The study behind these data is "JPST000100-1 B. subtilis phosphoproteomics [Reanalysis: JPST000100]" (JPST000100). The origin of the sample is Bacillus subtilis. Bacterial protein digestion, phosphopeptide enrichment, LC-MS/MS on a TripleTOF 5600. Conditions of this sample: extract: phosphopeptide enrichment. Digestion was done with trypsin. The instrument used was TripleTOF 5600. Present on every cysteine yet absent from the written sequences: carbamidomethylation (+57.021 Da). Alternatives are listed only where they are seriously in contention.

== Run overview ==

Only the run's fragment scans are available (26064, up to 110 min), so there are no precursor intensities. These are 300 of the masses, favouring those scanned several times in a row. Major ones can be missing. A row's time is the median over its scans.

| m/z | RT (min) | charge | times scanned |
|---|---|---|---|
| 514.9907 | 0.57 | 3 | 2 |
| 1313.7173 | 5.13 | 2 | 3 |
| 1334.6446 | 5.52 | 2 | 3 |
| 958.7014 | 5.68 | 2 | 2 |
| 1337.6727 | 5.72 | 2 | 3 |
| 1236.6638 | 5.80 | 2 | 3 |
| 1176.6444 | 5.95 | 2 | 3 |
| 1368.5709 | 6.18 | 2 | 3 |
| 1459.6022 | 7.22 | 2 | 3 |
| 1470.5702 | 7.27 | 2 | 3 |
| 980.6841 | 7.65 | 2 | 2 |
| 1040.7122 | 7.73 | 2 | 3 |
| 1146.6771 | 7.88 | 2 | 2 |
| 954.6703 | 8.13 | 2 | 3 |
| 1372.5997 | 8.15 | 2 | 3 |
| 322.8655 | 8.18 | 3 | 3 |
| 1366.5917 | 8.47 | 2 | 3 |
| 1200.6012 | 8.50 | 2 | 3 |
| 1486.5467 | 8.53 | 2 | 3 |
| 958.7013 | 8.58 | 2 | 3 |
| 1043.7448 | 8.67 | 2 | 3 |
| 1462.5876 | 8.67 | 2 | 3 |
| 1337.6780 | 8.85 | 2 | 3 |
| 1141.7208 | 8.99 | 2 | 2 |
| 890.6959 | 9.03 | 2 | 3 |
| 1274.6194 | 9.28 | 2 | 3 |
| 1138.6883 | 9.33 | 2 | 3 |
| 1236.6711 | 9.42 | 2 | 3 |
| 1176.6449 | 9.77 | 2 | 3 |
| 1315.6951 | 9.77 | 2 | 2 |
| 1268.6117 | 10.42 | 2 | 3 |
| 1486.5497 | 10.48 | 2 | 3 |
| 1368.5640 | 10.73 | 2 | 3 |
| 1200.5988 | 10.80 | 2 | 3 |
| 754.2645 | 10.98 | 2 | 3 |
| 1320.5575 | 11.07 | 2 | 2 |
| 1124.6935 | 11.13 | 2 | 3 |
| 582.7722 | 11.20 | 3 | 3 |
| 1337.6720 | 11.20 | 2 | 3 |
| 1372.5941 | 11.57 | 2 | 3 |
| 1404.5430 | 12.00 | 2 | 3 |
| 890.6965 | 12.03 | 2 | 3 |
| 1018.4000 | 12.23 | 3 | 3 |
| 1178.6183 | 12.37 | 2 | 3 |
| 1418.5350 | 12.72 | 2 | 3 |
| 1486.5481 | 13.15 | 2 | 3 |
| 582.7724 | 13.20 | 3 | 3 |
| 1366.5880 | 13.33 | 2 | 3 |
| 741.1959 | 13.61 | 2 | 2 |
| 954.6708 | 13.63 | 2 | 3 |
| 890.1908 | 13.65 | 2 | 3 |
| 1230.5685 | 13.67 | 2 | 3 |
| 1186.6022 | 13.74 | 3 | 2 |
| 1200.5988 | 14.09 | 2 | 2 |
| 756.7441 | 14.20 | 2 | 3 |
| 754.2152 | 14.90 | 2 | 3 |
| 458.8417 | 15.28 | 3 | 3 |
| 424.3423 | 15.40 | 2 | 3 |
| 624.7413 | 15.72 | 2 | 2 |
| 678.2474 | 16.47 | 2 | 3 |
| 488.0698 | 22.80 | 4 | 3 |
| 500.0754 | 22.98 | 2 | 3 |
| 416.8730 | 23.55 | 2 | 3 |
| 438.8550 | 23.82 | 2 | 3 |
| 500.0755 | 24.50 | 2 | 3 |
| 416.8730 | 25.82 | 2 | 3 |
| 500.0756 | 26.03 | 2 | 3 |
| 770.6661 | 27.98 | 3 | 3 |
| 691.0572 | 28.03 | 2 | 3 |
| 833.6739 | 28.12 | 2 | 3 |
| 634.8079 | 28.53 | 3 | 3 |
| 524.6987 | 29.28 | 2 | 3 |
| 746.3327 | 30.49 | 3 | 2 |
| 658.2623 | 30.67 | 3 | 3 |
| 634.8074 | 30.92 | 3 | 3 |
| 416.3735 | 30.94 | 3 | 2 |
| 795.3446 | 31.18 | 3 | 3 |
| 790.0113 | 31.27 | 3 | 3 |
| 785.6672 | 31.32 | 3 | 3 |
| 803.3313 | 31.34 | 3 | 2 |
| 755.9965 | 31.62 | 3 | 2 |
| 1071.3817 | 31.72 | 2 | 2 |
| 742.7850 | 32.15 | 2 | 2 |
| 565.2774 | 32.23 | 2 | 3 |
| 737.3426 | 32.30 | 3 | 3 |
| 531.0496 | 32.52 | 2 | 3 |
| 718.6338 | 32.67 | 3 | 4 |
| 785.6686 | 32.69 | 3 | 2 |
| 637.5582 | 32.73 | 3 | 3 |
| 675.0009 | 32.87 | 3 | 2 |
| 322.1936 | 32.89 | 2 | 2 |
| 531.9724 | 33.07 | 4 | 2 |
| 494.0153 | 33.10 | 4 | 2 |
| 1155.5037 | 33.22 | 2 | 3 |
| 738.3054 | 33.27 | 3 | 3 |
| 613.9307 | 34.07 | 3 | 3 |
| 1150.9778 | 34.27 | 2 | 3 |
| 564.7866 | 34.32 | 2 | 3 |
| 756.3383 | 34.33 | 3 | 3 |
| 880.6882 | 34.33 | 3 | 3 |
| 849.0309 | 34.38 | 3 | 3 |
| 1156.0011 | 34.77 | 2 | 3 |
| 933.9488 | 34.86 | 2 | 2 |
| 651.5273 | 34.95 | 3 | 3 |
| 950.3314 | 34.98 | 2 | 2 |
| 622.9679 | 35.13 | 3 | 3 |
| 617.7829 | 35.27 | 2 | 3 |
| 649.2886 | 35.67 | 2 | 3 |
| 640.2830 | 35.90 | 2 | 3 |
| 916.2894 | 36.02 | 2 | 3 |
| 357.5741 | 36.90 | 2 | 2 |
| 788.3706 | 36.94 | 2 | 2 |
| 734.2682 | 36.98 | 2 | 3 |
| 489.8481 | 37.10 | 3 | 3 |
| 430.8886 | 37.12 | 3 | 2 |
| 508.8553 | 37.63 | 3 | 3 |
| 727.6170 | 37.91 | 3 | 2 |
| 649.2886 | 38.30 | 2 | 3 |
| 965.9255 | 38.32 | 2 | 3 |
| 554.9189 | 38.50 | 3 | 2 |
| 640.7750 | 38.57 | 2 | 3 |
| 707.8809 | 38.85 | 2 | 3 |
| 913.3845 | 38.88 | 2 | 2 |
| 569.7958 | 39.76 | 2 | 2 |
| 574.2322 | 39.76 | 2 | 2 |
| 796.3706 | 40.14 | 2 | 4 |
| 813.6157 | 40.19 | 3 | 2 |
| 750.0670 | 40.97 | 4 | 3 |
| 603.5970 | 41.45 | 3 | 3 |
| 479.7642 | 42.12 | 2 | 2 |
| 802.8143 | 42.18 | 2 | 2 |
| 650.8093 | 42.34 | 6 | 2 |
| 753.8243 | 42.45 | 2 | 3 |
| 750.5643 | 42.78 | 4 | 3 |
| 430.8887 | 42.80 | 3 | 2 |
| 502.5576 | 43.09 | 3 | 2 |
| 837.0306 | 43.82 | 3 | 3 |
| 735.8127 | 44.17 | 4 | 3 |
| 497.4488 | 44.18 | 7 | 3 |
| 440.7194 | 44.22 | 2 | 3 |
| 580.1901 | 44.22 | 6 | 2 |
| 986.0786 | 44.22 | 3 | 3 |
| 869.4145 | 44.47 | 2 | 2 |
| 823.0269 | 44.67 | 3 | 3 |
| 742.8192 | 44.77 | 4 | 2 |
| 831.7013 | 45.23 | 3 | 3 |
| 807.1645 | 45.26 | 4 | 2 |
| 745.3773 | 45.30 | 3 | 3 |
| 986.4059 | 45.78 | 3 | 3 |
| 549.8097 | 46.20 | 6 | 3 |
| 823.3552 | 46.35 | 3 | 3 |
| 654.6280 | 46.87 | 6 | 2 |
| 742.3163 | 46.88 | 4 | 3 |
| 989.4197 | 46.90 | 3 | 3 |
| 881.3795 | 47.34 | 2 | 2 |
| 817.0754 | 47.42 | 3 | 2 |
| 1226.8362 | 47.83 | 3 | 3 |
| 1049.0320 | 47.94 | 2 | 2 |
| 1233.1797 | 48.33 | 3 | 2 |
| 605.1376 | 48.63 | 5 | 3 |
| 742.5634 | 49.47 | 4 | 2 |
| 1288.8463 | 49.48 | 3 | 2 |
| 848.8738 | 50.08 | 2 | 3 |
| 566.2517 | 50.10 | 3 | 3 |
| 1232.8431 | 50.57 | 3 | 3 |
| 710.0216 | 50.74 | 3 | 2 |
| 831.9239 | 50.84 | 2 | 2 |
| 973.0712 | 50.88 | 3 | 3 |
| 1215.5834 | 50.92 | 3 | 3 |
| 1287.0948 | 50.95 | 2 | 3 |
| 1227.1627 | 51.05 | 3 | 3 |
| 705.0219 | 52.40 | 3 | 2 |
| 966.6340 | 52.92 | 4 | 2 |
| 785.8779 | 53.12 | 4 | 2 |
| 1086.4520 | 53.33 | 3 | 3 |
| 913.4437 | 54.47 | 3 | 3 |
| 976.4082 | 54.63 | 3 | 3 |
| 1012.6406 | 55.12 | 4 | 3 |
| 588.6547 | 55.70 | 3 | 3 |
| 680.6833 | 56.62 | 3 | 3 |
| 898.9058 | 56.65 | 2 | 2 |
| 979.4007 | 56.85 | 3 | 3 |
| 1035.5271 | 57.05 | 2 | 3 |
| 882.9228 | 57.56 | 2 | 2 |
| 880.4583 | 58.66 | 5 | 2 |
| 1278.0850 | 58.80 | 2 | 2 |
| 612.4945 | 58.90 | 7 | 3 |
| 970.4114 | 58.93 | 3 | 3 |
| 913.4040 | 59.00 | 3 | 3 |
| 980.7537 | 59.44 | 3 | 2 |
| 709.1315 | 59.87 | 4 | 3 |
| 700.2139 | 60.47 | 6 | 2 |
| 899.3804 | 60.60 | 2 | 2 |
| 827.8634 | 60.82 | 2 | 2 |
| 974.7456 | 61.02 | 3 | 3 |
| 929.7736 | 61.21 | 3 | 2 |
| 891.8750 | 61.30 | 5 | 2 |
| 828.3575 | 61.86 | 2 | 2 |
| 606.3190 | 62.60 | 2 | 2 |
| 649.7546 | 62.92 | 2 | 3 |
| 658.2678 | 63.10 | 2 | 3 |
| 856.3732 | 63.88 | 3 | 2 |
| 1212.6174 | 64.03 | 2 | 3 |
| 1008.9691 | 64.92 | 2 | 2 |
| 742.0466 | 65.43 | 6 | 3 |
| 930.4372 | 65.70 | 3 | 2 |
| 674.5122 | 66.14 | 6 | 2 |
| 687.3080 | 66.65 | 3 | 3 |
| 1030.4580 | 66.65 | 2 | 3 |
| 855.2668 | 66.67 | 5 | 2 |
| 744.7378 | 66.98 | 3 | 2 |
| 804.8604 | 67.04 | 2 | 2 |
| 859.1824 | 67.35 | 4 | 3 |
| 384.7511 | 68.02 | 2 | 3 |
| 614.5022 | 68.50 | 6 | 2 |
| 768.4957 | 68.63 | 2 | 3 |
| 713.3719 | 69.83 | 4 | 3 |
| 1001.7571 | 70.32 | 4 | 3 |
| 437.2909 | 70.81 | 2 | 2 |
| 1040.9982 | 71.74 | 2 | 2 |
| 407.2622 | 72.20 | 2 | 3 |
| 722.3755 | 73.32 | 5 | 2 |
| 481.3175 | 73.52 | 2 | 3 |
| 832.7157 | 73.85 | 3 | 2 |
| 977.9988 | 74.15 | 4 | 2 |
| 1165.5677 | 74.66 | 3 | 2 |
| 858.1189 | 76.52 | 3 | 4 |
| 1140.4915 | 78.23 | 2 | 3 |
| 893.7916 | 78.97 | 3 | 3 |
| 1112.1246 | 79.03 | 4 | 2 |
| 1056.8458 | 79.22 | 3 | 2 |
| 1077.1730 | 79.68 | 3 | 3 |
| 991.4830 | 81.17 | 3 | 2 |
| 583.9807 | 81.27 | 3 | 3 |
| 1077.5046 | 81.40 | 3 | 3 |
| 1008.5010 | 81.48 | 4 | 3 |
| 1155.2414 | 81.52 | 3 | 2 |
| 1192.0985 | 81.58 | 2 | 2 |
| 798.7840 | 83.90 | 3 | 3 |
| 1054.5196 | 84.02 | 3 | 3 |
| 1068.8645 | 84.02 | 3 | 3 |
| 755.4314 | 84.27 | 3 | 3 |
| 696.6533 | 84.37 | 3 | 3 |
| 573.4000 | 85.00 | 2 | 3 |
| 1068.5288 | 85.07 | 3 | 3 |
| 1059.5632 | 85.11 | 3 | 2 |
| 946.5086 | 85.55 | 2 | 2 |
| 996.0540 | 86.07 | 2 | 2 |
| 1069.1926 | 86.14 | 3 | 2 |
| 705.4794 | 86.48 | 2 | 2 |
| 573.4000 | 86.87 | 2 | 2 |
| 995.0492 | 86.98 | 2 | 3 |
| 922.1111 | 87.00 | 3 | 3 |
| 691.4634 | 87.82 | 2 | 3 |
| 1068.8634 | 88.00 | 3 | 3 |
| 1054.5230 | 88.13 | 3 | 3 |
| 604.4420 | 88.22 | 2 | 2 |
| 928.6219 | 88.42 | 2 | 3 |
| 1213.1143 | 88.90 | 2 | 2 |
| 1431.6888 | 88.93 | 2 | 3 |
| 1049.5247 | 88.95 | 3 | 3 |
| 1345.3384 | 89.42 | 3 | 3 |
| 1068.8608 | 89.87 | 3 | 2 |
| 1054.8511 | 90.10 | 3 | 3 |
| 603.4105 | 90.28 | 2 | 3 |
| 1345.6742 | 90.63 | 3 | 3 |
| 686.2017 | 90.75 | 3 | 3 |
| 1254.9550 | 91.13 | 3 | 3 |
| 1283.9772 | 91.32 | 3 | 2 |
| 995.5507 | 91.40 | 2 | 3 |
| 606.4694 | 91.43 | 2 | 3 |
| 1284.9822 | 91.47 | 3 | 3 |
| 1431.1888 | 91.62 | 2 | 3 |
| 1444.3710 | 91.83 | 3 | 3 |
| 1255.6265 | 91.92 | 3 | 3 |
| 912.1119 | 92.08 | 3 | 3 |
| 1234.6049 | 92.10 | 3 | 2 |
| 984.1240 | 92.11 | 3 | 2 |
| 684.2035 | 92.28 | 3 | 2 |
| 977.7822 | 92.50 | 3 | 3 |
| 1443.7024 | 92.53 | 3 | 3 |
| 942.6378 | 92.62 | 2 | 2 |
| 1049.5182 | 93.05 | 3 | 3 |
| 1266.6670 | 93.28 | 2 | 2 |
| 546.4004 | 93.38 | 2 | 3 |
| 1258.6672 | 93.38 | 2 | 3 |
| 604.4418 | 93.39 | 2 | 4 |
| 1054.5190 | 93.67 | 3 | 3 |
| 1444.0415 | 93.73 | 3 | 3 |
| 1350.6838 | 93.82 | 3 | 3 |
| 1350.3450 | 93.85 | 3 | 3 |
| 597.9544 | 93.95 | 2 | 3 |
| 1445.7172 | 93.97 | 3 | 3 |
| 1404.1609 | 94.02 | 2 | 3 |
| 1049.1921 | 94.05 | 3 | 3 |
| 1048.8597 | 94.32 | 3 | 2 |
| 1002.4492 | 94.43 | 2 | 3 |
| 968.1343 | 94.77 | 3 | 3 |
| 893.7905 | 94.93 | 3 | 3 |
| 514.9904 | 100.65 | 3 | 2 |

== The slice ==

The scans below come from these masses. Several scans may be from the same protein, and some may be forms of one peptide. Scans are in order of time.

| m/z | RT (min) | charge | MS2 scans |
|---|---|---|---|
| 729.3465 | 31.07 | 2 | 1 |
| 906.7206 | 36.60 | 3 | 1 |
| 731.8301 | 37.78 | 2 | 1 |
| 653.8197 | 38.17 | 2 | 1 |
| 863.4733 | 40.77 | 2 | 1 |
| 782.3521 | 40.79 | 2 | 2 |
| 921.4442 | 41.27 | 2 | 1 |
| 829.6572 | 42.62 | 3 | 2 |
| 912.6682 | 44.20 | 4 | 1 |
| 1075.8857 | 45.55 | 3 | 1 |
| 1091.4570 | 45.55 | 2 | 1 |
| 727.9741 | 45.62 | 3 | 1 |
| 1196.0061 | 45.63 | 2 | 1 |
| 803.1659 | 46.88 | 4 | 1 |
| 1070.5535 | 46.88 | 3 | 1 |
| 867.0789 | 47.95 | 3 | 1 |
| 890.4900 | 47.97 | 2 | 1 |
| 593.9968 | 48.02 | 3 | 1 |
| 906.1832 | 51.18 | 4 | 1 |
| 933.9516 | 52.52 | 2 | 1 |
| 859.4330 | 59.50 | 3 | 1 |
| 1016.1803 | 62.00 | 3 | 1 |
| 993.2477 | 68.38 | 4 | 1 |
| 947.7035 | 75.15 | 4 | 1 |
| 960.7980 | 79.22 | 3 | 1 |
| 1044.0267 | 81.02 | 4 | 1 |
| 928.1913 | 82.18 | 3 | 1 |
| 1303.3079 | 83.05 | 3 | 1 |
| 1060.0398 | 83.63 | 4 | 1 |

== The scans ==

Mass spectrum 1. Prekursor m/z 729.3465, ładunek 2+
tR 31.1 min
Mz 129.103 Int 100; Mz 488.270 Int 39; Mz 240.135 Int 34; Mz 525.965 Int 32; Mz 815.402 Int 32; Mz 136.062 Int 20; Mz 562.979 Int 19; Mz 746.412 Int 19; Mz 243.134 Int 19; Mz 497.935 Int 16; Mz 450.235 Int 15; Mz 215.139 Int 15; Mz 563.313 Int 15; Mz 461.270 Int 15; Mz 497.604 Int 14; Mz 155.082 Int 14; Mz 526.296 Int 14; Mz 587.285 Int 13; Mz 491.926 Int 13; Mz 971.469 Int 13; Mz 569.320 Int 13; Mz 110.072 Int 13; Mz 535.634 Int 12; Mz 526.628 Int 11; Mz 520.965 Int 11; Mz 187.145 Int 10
Sequence: LEEDGVEVHTSSR
How sure: high
Alternatives: none
Source protein: Dihydrolipoyl dehydrogenase (acoL, O34324)
Interpreted peaks:
mz,ion
450.235,y4
587.285,y5 +H
815.402,y7 +EV
243.134,b2 +LE
215.139,a2
110.072,H immonium

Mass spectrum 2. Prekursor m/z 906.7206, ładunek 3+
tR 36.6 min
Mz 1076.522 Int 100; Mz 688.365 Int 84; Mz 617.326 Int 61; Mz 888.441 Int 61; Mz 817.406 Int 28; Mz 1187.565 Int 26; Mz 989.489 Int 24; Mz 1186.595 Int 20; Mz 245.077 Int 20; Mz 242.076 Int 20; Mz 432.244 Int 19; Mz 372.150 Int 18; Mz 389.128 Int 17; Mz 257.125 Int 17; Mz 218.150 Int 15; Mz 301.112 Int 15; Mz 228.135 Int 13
Sequence: GSDESDDAKT[Phospho]EAQVQSTAEAGQDVAK selected as M+1
How sure: low
Alternatives: GSDES[Phospho]DDAKTEAQVQSTAEAGQDVAK selected as M+1 [very low]; GS[Phospho]DESDDAKTEAQVQSTAEAGQDVAK selected as M+1 [very low]
Source protein: Dihydrolipoyllysine-residue acetyltransferase component of pyruvate dehydrogenase complex (pdhC, P21883)
Interpreted peaks under the best match:
mz,ion
218.150,y2 +AK
432.244,y4 +DV
617.326,y6 +GQ
688.365,y7 +A
817.406,y8 +E
888.441,y9 +A
989.489,y10 +T
1076.522,y11 +S
389.128,b4
1187.565,y12-17
242.076,b3-18
228.135,int QV
245.077,int DE
257.125,int AGQ
301.112,int GQD
372.150,int AGQD

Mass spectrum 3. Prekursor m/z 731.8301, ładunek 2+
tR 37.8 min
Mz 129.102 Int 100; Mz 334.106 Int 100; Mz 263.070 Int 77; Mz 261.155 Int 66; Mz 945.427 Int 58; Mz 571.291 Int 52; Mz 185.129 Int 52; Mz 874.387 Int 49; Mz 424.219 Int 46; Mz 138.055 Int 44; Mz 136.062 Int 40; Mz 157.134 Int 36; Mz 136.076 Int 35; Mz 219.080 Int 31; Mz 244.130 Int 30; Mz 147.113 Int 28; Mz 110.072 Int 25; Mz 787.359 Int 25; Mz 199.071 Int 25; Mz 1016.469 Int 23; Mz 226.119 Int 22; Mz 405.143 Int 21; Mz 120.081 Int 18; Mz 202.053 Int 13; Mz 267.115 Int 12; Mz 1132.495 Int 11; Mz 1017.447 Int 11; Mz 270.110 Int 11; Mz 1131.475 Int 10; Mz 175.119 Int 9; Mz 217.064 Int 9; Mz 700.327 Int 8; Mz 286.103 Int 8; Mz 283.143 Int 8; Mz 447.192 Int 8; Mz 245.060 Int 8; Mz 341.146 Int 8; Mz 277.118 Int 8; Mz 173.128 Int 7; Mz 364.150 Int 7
Sequence: LAM[Oxidation]DAASSEFYNK
How sure: very high
Alternatives: none
Source protein: Enolase (eno, P37869)
Interpreted peaks:
mz,ion
147.113,y1 +K
261.155,y2 +N
424.219,y3 +Y
571.291,y4 +F
700.327,y5 +E
787.359,y6 +S
874.387,y7 +S
945.427,y8 +A
1016.469,y9 +A
1131.475,y10 +D
185.129,b2 +LA
447.192,b4 +M[Oxidation]D
129.102,y1-18
244.130,y2-17
157.134,a2
219.080,int AM[Oxidation]
263.070,int M[Oxidation]D
277.118,int EF
334.106,int AM[Oxidation]D
364.150,int SEF
405.143,int AM[Oxidation]DA
120.081,F immonium
136.076,Y immonium

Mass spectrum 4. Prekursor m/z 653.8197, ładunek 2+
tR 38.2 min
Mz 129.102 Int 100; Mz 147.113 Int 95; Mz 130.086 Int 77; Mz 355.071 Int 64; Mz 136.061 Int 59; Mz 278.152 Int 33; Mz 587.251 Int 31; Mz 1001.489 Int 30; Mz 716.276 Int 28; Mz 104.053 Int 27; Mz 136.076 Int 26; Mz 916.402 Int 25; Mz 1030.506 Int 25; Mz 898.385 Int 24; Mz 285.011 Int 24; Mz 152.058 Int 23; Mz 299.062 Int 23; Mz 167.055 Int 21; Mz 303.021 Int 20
Sequence: REEGDEISLMK
How sure: very high
Alternatives: none
Source protein: Vegetative protein 296 (sufC, P80866)
Interpreted peaks:
mz,ion
147.113,y1 +K
278.152,y2 +M
587.251,b5
716.276,b6 +E
916.402,b8 +IS
129.102,y1-18
130.086,y1-17
898.385,b8-18
104.053,M immonium

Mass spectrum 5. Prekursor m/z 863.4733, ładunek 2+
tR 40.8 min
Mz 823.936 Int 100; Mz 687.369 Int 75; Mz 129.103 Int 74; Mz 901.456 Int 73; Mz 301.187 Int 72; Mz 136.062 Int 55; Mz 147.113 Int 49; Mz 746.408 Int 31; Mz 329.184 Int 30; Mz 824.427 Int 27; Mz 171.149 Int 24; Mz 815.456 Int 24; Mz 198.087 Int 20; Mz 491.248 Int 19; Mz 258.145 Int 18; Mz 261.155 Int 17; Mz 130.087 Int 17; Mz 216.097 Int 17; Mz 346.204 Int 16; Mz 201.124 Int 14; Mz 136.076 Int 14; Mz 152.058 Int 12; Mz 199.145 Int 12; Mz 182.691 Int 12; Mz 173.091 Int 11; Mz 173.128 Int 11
Sequence: ASGLLSGPEVKPVTENK
How sure: high
Alternatives: none
Source protein: 6-phosphogluconate dehydrogenase, NADP(+)-dependent, decarboxylating (gndA, P80859)
Interpreted peaks:
mz,ion
147.113,y1 +K
261.155,y2 +N
491.248,y4 +TE
687.369,y6 +PV
815.456,y7 +K
216.097,b3 +ASG
329.184,b4 +L
129.103,y1-18
130.087,y1-17
198.087,b3-18
301.187,a4
258.145,int SGL

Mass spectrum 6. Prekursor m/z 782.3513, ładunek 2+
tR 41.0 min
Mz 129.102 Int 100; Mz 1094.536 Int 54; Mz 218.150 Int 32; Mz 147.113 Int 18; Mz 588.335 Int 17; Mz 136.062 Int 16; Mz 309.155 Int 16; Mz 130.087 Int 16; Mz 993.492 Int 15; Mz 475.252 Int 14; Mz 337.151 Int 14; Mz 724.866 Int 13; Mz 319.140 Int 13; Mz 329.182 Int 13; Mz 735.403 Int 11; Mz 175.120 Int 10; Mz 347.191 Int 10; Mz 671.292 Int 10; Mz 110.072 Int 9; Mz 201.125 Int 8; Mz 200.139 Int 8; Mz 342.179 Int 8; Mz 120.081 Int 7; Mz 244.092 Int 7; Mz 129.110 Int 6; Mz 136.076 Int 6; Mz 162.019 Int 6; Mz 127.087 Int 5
Sequence: SS[Phospho]SKTEEFLQEAK
How sure: low
Alternatives: S[Phospho]SSKTEEFLQEAK [very low]; SSS[Phospho]KTEEFLQEAK [very low]
Source protein: 6-phosphogluconate dehydrogenase, NADP(+)-dependent, decarboxylating (gndA, P80859)
Interpreted peaks under the best match:
mz,ion
147.113,y1 +K
218.150,y2 +A
347.191,y3 +E
475.252,y4 +Q
588.335,y5 +L
735.403,y6 +F
993.492,y8 +EE
1094.536,y9 +T
129.102,y1-18
130.087,y1-17
200.139,y2-18
201.125,y2-17
329.182,y3-18
244.092,b3-98
120.081,F immonium

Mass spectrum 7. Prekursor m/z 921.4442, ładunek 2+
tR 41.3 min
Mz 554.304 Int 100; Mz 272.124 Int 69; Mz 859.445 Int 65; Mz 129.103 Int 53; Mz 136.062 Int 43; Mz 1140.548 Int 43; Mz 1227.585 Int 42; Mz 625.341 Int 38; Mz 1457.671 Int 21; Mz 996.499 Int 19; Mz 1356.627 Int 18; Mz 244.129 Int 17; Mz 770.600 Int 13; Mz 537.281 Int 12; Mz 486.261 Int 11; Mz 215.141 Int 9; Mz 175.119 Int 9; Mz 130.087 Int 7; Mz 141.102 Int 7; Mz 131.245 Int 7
Sequence: DGVLTESGSHSFAPGAGPR
How sure: very high
Alternatives: none
Source protein: 6-phosphogluconolactonase (pgl, O34499)
Interpreted peaks:
mz,ion
175.119,y1 +R
554.304,y6
625.341,y7 +A
859.445,y9 +SF
996.499,y10 +H
1140.548,y12 +GS
1227.585,y13 +S
1356.627,y14 +E
1457.671,y15 +T
272.124,b3 +DGV
537.281,y6-17
244.129,a3
215.141,int LT

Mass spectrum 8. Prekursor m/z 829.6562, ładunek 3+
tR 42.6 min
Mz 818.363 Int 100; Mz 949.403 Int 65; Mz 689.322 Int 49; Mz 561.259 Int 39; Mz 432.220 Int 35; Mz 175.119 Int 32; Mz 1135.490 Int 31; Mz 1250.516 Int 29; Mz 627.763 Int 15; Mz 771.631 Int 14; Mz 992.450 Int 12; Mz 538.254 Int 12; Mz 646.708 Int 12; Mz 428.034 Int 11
Sequence: IGETHEGAS[Phospho]QM[Oxidation]DWMEQEQER
How sure: moderate
Alternatives: IGET[Phospho]HEGASQM[Oxidation]DWMEQEQER [very low]
Source protein: Elongation factor G (fusA, P80868)
Interpreted peaks under the best match:
mz,ion
175.119,y1 +R
432.220,y3 +QE
561.259,y4 +E
689.322,y5 +Q
818.363,y6 +E
949.403,y7 +M
1135.490,y8 +W
1250.516,y9 +D
992.450,b10-98
627.763,b12-98^2+

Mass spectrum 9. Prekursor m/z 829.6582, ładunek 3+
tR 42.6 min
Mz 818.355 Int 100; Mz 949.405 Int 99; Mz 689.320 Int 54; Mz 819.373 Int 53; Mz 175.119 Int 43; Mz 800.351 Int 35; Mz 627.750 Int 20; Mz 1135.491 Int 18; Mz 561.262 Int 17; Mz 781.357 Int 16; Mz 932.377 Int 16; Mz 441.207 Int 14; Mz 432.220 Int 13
Sequence: IGETHEGAS[Phospho]QM[Oxidation]DWMEQEQER
How sure: low
Alternatives: IGET[Phospho]HEGASQM[Oxidation]DWMEQEQER [very low]
Source protein: Elongation factor G (fusA, P80868)
Interpreted peaks under the best match:
mz,ion
175.119,y1 +R
432.220,y3 +QE
561.262,y4 +E
689.320,y5 +Q
818.355,y6 +E
949.405,y7 +M
1135.491,y8 +W
800.351,y6-18
932.377,y7-17
627.750,b12-98^2+

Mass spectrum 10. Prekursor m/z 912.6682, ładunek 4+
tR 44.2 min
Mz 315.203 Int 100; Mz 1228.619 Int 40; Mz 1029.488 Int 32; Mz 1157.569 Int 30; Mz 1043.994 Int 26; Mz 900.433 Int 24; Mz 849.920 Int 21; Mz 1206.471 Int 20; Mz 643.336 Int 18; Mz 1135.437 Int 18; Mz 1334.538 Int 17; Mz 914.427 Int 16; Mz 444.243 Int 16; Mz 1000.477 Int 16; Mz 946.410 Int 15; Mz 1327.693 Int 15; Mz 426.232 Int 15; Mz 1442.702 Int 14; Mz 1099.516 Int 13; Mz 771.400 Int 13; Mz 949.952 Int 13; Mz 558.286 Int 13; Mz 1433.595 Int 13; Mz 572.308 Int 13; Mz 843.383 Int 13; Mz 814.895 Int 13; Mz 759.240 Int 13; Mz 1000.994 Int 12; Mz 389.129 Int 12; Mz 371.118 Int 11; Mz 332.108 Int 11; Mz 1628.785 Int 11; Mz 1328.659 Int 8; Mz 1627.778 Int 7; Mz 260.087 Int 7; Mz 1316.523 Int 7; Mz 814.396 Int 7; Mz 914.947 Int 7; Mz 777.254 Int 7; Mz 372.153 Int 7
Sequence: GSDESDDAKTEAQVQSTAEAGQDVAKEEQAQEPAK
How sure: very high
Alternatives: none
Source protein: Dihydrolipoyllysine-residue acetyltransferase component of pyruvate dehydrogenase complex (pdhC, P21883)
Interpreted peaks:
mz,ion
315.203,y3 +PAK
444.243,y4 +E
572.308,y5 +Q
643.336,y6 +A
771.400,y7 +Q
900.433,y8 +E
1029.488,y9 +E
1157.569,y10 +K
1228.619,y11 +A
1327.693,y12 +V
1442.702,y13 +D
1627.778,y15 +GQ
814.396,y15^2+
849.920,y16^2+ +A
914.427,y17^2+ +E
949.952,y18^2+ +A
1000.477,y19^2+ +T
1043.994,y20^2+ +S
260.087,b3 +GSD
389.129,b4 +E
777.254,b8
1135.437,b11 +KTE
1206.471,b12 +A
1334.538,b13 +Q
1433.595,b14 +V
426.232,y4-18
1099.516,y21-17^2+
371.118,b4-18
759.240,b8-18
1316.523,b13-18
332.108,int SDE
372.153,int AGQD
814.895,y15^2+ 13C
1628.785,y15 13C

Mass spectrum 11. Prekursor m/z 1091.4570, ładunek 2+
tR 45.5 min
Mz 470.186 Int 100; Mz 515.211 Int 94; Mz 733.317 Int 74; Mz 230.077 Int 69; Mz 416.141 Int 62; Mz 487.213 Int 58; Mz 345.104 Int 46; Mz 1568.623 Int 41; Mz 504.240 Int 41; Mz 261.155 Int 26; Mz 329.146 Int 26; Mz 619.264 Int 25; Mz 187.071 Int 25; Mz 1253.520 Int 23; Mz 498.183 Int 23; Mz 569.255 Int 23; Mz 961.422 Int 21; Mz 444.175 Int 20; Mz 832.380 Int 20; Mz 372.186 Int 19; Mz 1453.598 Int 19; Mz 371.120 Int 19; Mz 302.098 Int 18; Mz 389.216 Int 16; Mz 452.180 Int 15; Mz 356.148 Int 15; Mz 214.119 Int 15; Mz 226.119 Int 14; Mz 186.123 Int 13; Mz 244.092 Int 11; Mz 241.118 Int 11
Sequence: ADDNVVDAEYEEVNDDQNK
How sure: very high
Alternatives: none
Source protein: Chaperone protein DnaK (dnaK, P17820)
Interpreted peaks:
mz,ion
261.155,y2 +NK
389.216,y3 +Q
504.240,y4 +D
619.264,y5 +D
733.317,y6 +N
832.380,y7 +V
961.422,y8 +E
1253.520,y10 +YE
1453.598,y12 +AE
1568.623,y13 +D
187.071,b2 +AD
302.098,b3 +D
416.141,b4 +N
515.211,b5 +V
372.186,y3-17
487.213,y4-17
498.183,b5-17
186.123,int NV-28
214.119,int NV
230.077,int DN
244.092,int DQ
329.146,int DNV
345.104,int DDN
444.175,int DDNV

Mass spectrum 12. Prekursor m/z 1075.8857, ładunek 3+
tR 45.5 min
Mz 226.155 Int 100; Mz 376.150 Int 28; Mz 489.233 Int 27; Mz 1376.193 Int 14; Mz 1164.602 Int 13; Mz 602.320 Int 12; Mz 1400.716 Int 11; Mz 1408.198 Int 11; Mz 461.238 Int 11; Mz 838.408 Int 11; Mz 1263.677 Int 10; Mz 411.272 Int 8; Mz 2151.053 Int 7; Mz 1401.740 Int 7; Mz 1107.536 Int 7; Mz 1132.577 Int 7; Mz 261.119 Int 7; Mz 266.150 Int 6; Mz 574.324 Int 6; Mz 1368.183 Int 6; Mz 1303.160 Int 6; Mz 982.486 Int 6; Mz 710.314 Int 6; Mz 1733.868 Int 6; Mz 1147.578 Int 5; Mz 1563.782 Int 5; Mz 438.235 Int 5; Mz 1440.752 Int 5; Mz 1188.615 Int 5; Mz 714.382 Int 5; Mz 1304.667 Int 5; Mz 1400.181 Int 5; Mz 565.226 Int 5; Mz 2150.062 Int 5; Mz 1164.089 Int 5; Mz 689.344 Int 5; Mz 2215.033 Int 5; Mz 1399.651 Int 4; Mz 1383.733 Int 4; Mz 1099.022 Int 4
Sequence: GKPKPDYLISTEVSM[Oxidation]YHVRAVKQGTYNQ
How sure: high
Alternatives: none
Source protein: Heme-degrading monooxygenase HmoA (hmoA, O31534)
Interpreted peaks:
mz,ion
261.119,y2 +NQ
710.314,y6
838.408,y7 +K
1164.602,y10 +RAV
1263.677,y11 +V
1400.716,y12 +H
1563.782,y13 +Y
1107.536,y19^2+
1164.089,y20^2+ +I
1408.198,y24^2+
411.272,b4
1401.740,b25^2+
565.226,y5-17
1147.578,y10-17
1383.733,y12-17
1733.868,y15-64
2150.062,y19-64
1099.022,y19-17^2+
1376.193,y24-64^2+
1399.651,y24-17^2+
266.150,b3-17
376.150,int PDY
438.235,int PKPD
489.233,int PDYL
602.320,int PDYLI
714.382,int PKPDYL
2151.053,y19-64 13C

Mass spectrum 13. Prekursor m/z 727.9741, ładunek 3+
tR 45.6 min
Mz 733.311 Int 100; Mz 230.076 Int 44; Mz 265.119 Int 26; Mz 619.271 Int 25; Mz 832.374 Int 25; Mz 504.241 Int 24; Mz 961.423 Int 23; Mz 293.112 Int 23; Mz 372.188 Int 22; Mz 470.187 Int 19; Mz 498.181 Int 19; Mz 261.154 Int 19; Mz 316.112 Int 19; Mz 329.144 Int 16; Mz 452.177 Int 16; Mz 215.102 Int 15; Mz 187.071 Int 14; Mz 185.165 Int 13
The same neutral mass as scan 11, in a different charge state and at about the same time. Shared peaks include that scan's b2, y2, y4, y5, y6, y7 and y8.
Sequence: ADDNVVDAEYEEVNDDQNK
How sure: high
Alternatives: none
Source protein: Chaperone protein DnaK (dnaK, P17820)
Interpreted peaks:
mz,ion
261.154,y2 +NK
504.241,y4 +DQ
619.271,y5 +D
733.311,y6 +N
832.374,y7 +V
961.423,y8 +E
187.071,b2 +AD
372.188,y3-17
498.181,b5-17
215.102,int VD
230.076,int DN
265.119,int EY-28
293.112,int EY
316.112,int DAE
329.144,int DNV

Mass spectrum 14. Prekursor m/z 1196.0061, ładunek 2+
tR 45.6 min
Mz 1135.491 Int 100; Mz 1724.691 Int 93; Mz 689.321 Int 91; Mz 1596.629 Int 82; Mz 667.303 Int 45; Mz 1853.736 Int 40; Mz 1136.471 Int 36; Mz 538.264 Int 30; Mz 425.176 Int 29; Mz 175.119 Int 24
Sequence: IGETHEGASQMDWMEQEQER
How sure: high
Alternatives: none
Source protein: Elongation factor G (fusA, P80868)
Interpreted peaks:
mz,ion
175.119,y1 +R
689.321,y5
1135.491,y8 +WME
1596.629,y12
1724.691,y14 +GA
1853.736,y15 +E
538.264,b5
667.303,b6 +E
425.176,int GETH

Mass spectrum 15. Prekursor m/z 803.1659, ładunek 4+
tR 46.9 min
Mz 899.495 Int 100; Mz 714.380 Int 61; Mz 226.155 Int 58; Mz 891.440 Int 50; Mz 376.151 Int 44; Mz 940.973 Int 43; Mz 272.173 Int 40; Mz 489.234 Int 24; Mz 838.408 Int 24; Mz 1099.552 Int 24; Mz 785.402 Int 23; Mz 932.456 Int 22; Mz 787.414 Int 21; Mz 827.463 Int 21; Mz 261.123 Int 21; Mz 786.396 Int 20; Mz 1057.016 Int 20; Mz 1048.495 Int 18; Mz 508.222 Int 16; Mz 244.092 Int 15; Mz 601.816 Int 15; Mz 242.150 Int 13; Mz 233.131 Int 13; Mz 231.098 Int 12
Relative to scan 12, this peptide measures about 16.00 Da lighter. Recurring here: that scan's y2 and y7. Moved by the same mass, divided by the ion's charge: scan 12's y19^2+ to 1099.552.
Sequence: GKPKPDYLISTEVSMYHVRAVKQGTYNQ
How sure: low
Alternatives: none
Source protein: Heme-degrading monooxygenase HmoA (hmoA, O31534), if the peptide is right
Interpreted peaks:
mz,ion
261.123,y2 +NQ
838.408,y7
891.440,y15^2+
940.973,y16^2+ +V
1099.552,y19^2+ +STE
899.495,b8
244.092,y2-17
932.456,y16-17^2+
226.155,int KP
231.098,int TE
376.151,int PDY
489.234,int PDYL
714.380,int PKPDYL

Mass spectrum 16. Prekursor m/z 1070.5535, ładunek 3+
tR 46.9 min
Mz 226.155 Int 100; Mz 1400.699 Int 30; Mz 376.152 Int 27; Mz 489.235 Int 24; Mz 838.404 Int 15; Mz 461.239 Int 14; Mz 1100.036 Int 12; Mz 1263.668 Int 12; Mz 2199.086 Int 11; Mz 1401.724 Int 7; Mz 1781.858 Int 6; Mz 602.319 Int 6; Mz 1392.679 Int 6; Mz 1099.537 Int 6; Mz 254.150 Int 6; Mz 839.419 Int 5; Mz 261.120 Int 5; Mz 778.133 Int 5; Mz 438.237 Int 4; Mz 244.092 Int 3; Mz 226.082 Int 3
Relative to scan 12, the neutral mass is about 16.00 Da lighter. Shared peaks include that scan's y2, y7 and y11. Shifted by that mass, divided by the ion's charge: that scan's y19^2+ to 1099.537.
Sequence: GKPKPDYLISTEVSMYHVRAVKQGTYNQ
How sure: low
Alternatives: none
Source protein: Heme-degrading monooxygenase HmoA (hmoA, O31534), if the peptide is right
Interpreted peaks:
mz,ion
261.120,y2 +NQ
838.404,y7
1263.668,y11
1781.858,y15
1099.537,y19^2+
244.092,y2-17
839.419,y14-17^2+
1100.036,y19^2+ 13C

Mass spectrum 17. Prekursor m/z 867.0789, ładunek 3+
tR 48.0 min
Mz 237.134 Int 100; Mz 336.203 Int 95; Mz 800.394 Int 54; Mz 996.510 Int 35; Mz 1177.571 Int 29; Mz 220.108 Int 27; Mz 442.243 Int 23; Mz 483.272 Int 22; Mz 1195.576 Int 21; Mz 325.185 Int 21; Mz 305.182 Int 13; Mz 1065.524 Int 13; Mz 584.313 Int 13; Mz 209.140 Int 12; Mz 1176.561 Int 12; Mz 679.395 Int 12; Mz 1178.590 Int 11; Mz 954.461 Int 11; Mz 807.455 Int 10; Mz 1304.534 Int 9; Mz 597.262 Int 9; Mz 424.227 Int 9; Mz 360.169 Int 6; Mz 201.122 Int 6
Sequence: VHVFPVQEDGSLQS[Phospho]PVSEAAHTGK
How sure: very high
Alternatives: none
Source protein: 6-phosphogluconolactonase (pgl, O34499)
Interpreted peaks:
mz,ion
305.182,y3 +TGK
442.243,y4 +H
584.313,y6 +AA
800.394,y8 +SE
996.510,y10 +PV
237.134,b2 +VH
336.203,b3 +V
483.272,b4 +F
679.395,b6 +PV
807.455,b7 +Q
1195.576,b11
424.227,y4-18
1065.524,y11-98
1177.571,b11-18
209.140,a2
201.122,int SL
325.185,int PVQ

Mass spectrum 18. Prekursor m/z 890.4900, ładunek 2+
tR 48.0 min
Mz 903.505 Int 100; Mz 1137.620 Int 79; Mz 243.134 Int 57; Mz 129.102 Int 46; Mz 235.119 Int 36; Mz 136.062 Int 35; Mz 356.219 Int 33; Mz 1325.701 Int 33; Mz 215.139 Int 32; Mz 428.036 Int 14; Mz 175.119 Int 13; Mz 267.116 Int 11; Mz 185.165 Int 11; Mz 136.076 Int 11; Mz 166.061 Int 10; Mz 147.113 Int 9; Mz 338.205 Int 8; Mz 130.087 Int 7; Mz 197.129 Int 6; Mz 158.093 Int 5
Sequence: EIIVSTPHPTAAFVAAR
How sure: high
Alternatives: none
Source protein: Iron-sulfur cluster carrier protein (salA, P50863)
Interpreted peaks:
mz,ion
175.119,y1 +R
903.505,y9
1137.620,y11 +PH
1325.701,y13 +ST
243.134,b2 +EI
356.219,b3 +I
158.093,y1-17
338.205,b3-18
215.139,a2
235.119,int PH

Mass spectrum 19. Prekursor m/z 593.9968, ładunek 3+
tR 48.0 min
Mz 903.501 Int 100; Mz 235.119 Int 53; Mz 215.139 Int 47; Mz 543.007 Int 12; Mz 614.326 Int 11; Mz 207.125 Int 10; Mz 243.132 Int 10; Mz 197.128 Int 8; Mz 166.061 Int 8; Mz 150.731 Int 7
Sequence: EIIVSTPHPTAAFVAAR
How sure: low
Alternatives: none
Source protein: Iron-sulfur cluster carrier protein (salA, P50863), if the peptide is right
Interpreted peaks:
mz,ion
903.501,y9
243.132,b2 +EI
215.139,a2
207.125,int PH-28
235.119,int PH

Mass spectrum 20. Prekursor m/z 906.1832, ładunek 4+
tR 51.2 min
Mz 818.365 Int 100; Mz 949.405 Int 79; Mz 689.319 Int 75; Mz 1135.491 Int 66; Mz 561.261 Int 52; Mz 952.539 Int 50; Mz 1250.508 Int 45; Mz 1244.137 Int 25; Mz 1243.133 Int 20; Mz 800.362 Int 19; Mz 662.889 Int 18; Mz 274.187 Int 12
Sequence: ILFYTGRIHKIGETHEGASQMDWMEQEQER selected as M+2
How sure: low
Alternatives: none
Source protein: Elongation factor G (fusA, P80868), if the peptide is right
Interpreted peaks:
mz,ion
561.261,y4
689.319,y5 +Q
818.365,y6 +E
949.405,y7 +M
1135.491,y8 +W
1250.508,y9 +D
1243.133,b22^2+
800.362,y6-18
662.889,b11-18^2+

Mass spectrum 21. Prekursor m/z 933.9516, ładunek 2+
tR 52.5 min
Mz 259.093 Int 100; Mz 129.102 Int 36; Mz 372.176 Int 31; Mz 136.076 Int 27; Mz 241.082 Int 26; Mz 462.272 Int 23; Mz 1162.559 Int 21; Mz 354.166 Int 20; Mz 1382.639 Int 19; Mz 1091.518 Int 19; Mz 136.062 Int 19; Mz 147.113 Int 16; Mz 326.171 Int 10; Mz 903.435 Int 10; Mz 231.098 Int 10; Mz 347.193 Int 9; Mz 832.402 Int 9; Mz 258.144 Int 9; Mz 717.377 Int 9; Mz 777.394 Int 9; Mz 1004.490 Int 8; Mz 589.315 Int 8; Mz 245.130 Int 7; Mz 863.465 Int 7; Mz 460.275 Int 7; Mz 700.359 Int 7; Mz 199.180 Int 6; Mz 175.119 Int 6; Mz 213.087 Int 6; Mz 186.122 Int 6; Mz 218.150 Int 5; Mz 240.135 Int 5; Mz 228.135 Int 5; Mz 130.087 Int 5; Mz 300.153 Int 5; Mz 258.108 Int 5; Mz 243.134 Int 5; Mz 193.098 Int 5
Sequence: EEIIGYASTADQELAEK
How sure: very high
Alternatives: none
Source protein: 1-pyrroline-5-carboxylate dehydrogenase (rocA, P39634)
Interpreted peaks:
mz,ion
147.113,y1 +K
347.193,y3 +AE
460.275,y4 +L
589.315,y5 +E
717.377,y6 +Q
832.402,y7 +D
903.435,y8 +A
1004.490,y9 +T
1091.518,y10 +S
1162.559,y11 +A
1382.639,y13 +GY
259.093,b2 +EE
372.176,b3 +I
129.102,y1-18
130.087,y1-17
258.144,y2-18
241.082,b2-18
354.166,b3-18
231.098,a2
243.134,int EI
258.108,int QE
136.076,Y immonium

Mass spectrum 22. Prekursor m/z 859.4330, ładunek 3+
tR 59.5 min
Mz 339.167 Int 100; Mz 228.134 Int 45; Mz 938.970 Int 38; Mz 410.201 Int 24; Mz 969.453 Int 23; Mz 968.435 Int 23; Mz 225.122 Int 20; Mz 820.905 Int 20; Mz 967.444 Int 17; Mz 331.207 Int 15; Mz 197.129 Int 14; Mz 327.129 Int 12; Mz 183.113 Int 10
Sequence: LNETIEHVTQLADRYEFGEVGR
How sure: low
Alternatives: none
Source protein: Valine--tRNA ligase (valS, Q05873), if the peptide is right
Interpreted peaks:
mz,ion
331.207,y3 +VGR
820.905,y14^2+
938.970,y16^2+ +HV
228.134,b2 +LN
339.167,b3-18
410.201,b7-18^2+

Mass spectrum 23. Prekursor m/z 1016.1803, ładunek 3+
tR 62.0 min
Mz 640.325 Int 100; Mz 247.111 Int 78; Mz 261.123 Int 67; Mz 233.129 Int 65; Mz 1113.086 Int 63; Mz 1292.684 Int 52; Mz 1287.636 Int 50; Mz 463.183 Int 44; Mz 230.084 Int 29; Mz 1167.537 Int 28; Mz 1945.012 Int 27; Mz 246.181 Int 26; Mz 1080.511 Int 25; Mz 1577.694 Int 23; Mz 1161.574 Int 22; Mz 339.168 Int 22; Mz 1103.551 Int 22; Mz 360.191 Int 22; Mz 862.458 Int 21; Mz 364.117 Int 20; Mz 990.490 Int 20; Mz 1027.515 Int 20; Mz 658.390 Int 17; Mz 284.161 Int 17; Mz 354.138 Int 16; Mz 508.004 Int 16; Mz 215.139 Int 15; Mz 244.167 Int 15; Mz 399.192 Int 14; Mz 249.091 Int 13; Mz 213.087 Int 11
Sequence: VM[Oxidation]TDPYVGKLTFFRVYSGTLDSGSYVK
How sure: low
Alternatives: none
Source protein: Elongation factor G (fusA, P80868), if the peptide is right
Interpreted peaks:
mz,ion
246.181,y2 +VK
640.325,y6
1113.086,y20^2+
1292.684,y23^2+ +PYV
247.111,b2 +VM[Oxidation]
463.183,b4 +TD
284.161,b3-64
1103.551,b10-17
360.191,int PYV
364.117,int M[Oxidation]TD
658.390,int PYVGKL

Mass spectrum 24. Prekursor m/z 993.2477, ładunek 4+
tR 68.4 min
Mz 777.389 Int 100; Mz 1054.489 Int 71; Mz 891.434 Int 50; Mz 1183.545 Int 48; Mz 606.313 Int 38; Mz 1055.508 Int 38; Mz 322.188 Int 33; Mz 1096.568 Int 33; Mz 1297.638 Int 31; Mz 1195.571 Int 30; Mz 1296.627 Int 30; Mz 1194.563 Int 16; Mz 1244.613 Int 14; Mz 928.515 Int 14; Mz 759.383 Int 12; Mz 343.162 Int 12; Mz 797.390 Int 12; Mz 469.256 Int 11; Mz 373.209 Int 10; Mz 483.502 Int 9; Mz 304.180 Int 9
Sequence: HIAFHPKEKYAYVMTELSNEVIALEYNPTAGEFR selected as M+2
How sure: moderate
Alternatives: HIAFHPKEKYAYVMTELSN[Deamidated]EVIALEYNPTAGEFR selected as M+1 [very low]
Source protein: 6-phosphogluconolactonase (pgl, O34499)
Interpreted peaks under the best match:
mz,ion
777.389,y7
891.434,y8 +N
1054.489,y9 +Y
1183.545,y10 +E
1296.627,y11 +L
322.188,b3 +HIA
469.256,b4 +F
606.313,b5 +H
1244.613,b21^2+
759.383,y7-18
304.180,b3-18
343.162,int NEV
1297.638,y11 13C

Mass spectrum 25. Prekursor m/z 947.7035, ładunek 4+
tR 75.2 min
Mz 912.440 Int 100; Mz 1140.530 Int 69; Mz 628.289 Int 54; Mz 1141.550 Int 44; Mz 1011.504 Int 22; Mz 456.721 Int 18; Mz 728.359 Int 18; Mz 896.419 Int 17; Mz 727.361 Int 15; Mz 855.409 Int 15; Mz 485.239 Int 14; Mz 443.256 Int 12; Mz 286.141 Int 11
Sequence: RPEMNVQGVELLSQYWESVRKYYSEFESGM[Oxidation]K selected as M+2
How sure: low
Alternatives: RPEMNVQGVELLSQ[Deamidated]YWESVRKYYSEFESGM[Oxidation]K selected as M+1 [very low]
Source protein: Pyruvate carboxylase (pyc, Q9KWU4), if the peptide is right
Interpreted peaks under the best match:
mz,ion
628.289,b5
727.361,b6 +V
855.409,b7 +Q
912.440,b8 +G
456.721,b8^2+
1011.504,b9 +V
1140.530,b10 +E
286.141,int GVE
728.359,b6 13C

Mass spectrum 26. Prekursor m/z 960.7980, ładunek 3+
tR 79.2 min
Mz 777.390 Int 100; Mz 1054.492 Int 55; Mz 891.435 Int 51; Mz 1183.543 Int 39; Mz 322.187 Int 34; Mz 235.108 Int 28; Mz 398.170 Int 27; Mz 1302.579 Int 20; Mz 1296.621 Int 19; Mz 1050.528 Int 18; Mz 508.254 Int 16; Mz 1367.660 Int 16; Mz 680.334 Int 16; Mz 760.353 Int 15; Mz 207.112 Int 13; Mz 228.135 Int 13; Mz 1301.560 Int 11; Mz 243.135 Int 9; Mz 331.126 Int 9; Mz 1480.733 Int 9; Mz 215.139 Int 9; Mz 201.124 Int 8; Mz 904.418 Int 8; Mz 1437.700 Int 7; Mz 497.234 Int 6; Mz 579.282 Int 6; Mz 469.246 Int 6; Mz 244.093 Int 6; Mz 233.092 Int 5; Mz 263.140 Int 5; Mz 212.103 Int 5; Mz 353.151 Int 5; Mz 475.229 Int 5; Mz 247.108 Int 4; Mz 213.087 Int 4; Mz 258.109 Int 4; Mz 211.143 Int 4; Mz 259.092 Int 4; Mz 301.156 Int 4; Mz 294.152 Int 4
Sequence: YAYVMTELSNEVIALEYNPTAGEFR
How sure: very high
Alternatives: none
Source protein: 6-phosphogluconolactonase (pgl, O34499)
Interpreted peaks:
mz,ion
322.187,y2 +FR
508.254,y4 +GE
579.282,y5 +A
680.334,y6 +T
777.390,y7 +P
891.435,y8 +N
1054.492,y9 +Y
1183.543,y10 +E
1296.621,y11 +L
1367.660,y12 +A
1480.733,y13 +I
235.108,b2 +YA
398.170,b3 +Y
497.234,b4 +V
1301.560,b11
760.353,y7-17
207.112,a2
469.246,a4
201.124,int LS
212.103,int NP
215.139,int EL-28
243.135,int EL
244.093,int NE
258.109,int AGE
263.140,int YV
331.126,int SNE

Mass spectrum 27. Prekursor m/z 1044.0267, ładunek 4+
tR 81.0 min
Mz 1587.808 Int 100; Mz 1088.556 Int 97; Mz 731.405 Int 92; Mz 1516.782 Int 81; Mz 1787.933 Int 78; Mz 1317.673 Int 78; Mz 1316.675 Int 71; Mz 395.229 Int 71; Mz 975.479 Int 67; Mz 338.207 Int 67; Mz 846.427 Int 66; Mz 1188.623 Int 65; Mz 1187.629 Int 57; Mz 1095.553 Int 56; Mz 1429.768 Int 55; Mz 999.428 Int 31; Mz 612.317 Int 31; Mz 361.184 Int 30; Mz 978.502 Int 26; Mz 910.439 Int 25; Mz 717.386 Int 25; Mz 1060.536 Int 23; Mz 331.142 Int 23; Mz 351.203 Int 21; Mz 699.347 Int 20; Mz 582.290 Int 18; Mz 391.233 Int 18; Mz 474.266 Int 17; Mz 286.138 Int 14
Sequence: EILGVFNPGSHGSTFGGNPLACAVSIASLEVLEDEKLADR selected as M+3
How sure: low
Alternatives: EILGVFN[Deamidated]PGSHGSTFGGNPLACAVSIASLEVLEDEKLADR selected as M+2 [very low]; EILGVFNPGSHGSTFGGN[Deamidated]PLACAVSIASLEVLEDEKLADR selected as M+2 [very low]
Source protein: Ornithine aminotransferase (rocD, P38021)
Interpreted peaks under the best match:
mz,ion
361.184,y3 +ADR
474.266,y4 +L
731.405,y6 +EK
846.427,y7 +D
975.479,y8 +E
1088.556,y9 +L
1187.629,y10 +V
1316.675,y11 +E
1429.768,y12 +L
1516.782,y13 +S
1587.808,y14 +A
1787.933,y16 +SI
338.207,b3-18
395.229,b4-18
331.142,int CAV
612.317,int PLACAV
1188.623,y10 13C
1317.673,y11 13C

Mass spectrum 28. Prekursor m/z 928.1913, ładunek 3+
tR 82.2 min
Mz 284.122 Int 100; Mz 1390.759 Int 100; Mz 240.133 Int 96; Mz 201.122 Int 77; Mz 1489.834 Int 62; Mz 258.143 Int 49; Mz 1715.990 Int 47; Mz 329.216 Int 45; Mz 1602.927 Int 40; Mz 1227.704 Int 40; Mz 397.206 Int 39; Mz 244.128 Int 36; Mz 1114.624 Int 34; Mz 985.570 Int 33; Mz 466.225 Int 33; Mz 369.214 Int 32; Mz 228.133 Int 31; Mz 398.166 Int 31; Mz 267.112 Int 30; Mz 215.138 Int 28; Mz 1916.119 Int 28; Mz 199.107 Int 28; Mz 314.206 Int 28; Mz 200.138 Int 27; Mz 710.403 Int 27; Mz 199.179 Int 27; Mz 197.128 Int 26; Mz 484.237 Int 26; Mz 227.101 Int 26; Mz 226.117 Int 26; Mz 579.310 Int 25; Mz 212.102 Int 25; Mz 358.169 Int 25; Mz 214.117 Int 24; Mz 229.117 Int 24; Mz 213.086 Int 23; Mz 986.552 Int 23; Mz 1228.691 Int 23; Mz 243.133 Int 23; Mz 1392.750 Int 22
Sequence: ISGVNPADISILLVYLEQGRIAKIAE
How sure: high
Alternatives: none
Source protein: tRNA uridine 5-carboxymethylaminomethyl modification enzyme MnmG (mnmG, P25812)
Interpreted peaks:
mz,ion
985.570,y9
1114.624,y10 +E
1227.704,y11 +L
1390.759,y12 +Y
1489.834,y13 +V
1602.927,y14 +L
1715.990,y15 +L
1916.119,y17 +SI
201.122,b2 +IS
258.143,b3 +G
240.133,b3-18
200.138,int AK
212.102,int NP
214.117,int VN
215.138,int LE-28
226.117,int SGV-18
229.117,int DI
243.133,int LE
244.128,int SGV
284.122,int PAD
314.206,int ISI
358.169,int SGVN
397.206,int PADI
398.166,int NPAD
484.237,int PADIS

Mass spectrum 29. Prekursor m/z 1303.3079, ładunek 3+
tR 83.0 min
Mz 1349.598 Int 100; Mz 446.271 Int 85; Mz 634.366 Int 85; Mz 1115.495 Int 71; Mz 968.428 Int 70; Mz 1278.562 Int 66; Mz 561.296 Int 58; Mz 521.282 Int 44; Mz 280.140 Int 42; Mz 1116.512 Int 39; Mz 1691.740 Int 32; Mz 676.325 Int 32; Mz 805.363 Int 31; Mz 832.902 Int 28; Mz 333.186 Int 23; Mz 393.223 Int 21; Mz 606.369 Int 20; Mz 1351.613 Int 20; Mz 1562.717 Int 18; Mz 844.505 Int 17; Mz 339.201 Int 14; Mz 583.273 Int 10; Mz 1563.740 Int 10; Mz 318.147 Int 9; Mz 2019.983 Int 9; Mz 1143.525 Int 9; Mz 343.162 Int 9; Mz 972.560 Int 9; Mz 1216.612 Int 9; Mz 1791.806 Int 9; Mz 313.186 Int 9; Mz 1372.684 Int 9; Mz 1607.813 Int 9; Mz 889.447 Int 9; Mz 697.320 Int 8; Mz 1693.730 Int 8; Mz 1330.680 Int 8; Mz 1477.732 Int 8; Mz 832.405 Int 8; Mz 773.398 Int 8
Sequence: AHAIQLPIGAEDNFEGIIDLVENVAYFYEDDLGTR
How sure: very high
Alternatives: none
Source protein: Elongation factor G (fusA, P80868)
Interpreted peaks:
mz,ion
333.186,y3 +GTR
446.271,y4 +L
561.296,y5 +D
676.325,y6 +D
805.363,y7 +E
968.428,y8 +Y
1115.495,y9 +F
1278.562,y10 +Y
1349.598,y11 +A
1562.717,y13 +NV
1691.740,y14 +E
280.140,b3 +AHA
393.223,b4 +I
521.282,b5 +Q
634.366,b6 +L
844.505,b8 +PI
972.560,b10 +GA
1330.680,b13 +EDN
1477.732,b14 +F
832.405,b16^2+ +EG
606.369,a6
313.186,int AIQ
339.201,int QLP
343.162,int VEN
583.273,int PIGAED

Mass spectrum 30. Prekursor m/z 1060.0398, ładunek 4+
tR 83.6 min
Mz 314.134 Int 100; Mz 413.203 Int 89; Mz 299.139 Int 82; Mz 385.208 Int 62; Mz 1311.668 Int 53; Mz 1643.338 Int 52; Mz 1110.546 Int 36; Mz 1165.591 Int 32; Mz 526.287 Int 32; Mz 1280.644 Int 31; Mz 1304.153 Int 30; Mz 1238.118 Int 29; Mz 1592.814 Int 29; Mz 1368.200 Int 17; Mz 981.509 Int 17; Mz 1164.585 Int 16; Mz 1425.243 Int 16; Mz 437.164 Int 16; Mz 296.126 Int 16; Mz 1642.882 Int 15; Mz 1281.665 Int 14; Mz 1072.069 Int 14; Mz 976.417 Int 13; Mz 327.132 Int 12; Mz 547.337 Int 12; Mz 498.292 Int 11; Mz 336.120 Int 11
Sequence: YYPTDVLVTGYDIIFFWVSRMIFQGIEFTGERPFK selected as M+2
How sure: high
Alternatives: none
Source protein: Valine--tRNA ligase (valS, Q05873)
Interpreted peaks:
mz,ion
547.337,y4
981.509,y8
1110.546,y9 +E
1280.644,y11 +GI
1164.585,y19^2+
1238.118,y20^2+ +F
1311.668,y21^2+ +F
1368.200,y22^2+ +I
327.132,b2 +YY
299.139,a2
314.134,int PTD
413.203,int PTDV
437.164,int TGYD

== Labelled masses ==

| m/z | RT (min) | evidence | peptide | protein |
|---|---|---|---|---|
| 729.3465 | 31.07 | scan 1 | LEEDGVEVHTSSR | acoL |
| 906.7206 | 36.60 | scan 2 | GSDESDDAKT[Phospho]EAQVQSTAEAGQDVAK selected as M+1 (site uncertain) | pdhC |
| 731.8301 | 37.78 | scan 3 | LAM[Oxidation]DAASSEFYNK | eno |
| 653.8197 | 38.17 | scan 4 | REEGDEISLMK | sufC |
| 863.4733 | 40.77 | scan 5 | ASGLLSGPEVKPVTENK | gndA |
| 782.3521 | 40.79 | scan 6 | SS[Phospho]SKTEEFLQEAK (site uncertain) | gndA |
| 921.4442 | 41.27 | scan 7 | DGVLTESGSHSFAPGAGPR | pgl |
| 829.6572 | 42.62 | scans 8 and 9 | IGETHEGAS[Phospho]QM[Oxidation]DWMEQEQER (site uncertain) | fusA |
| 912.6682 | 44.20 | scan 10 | GSDESDDAKTEAQVQSTAEAGQDVAKEEQAQEPAK | pdhC |
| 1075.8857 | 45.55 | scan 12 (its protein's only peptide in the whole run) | GKPKPDYLISTEVSM[Oxidation]YHVRAVKQGTYNQ | hmoA (rests on one peptide) |
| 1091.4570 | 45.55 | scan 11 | ADDNVVDAEYEEVNDDQNK | dnaK |
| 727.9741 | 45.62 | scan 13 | ADDNVVDAEYEEVNDDQNK | dnaK |
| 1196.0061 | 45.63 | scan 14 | IGETHEGASQMDWMEQEQER | fusA |
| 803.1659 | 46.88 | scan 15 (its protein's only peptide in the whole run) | GKPKPDYLISTEVSMYHVRAVKQGTYNQ (uncertain) | hmoA, if the peptide is right (rests on one peptide) |
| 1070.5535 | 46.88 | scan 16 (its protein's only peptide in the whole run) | GKPKPDYLISTEVSMYHVRAVKQGTYNQ (uncertain) | hmoA, if the peptide is right (rests on one peptide) |
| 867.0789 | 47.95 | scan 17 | VHVFPVQEDGSLQS[Phospho]PVSEAAHTGK | pgl |
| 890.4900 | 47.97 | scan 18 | EIIVSTPHPTAAFVAAR | salA |
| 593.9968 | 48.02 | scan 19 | EIIVSTPHPTAAFVAAR (uncertain) | salA, if the peptide is right |
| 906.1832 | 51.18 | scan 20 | ILFYTGRIHKIGETHEGASQMDWMEQEQER selected as M+2 (uncertain) | fusA, if the peptide is right |
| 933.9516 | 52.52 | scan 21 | EEIIGYASTADQELAEK | rocA |
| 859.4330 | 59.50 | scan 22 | LNETIEHVTQLADRYEFGEVGR (uncertain) | valS, if the peptide is right |
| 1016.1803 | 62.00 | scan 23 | VM[Oxidation]TDPYVGKLTFFRVYSGTLDSGSYVK (uncertain) | fusA, if the peptide is right |
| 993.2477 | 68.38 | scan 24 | HIAFHPKEKYAYVMTELSNEVIALEYNPTAGEFR selected as M+2 (uncertain) | pgl |
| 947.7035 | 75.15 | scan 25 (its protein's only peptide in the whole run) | RPEMNVQGVELLSQYWESVRKYYSEFESGM[Oxidation]K selected as M+2 (uncertain) | pyc, if the peptide is right (rests on one peptide) |
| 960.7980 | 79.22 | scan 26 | YAYVMTELSNEVIALEYNPTAGEFR | pgl |
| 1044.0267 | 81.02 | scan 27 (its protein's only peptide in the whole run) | EILGVFNPGSHGSTFGGNPLACAVSIASLEVLEDEKLADR selected as M+3 (uncertain) | rocD (rests on one peptide) |
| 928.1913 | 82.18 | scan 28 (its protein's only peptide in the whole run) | ISGVNPADISILLVYLEQGRIAKIAE | mnmG (rests on one peptide) |
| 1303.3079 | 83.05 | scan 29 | AHAIQLPIGAEDNFEGIIDLVENVAYFYEDDLGTR | fusA |
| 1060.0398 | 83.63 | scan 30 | YYPTDVLVTGYDIIFFWVSRMIFQGIEFTGERPFK selected as M+2 | valS |

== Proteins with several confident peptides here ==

- Scans 2 and 10: 2 peptides of Dihydrolipoyllysine-residue acetyltransferase component of pyruvate dehydrogenase complex (pdhC, P21883). These scans cover residues 88-122 of its 442 residues.
- Scans 5 and 6: 2 peptides of 6-phosphogluconate dehydrogenase, NADP(+)-dependent, decarboxylating (gndA, P80859). These scans cover residues 35-47 and 299-315 of its 469 residues.
- Scans 7, 17, 24 and 26: 4 peptides of 6-phosphogluconolactonase (pgl, O34499). These scans cover residues 114-137 and 177-229 of its 349 residues.
- Scans 8, 9, 14 and 29: 2 peptides of Elongation factor G (fusA, P80868). These scans cover residues 40-59 and 159-193 of its 692 residues. Scans 20 and 23 may belong here too.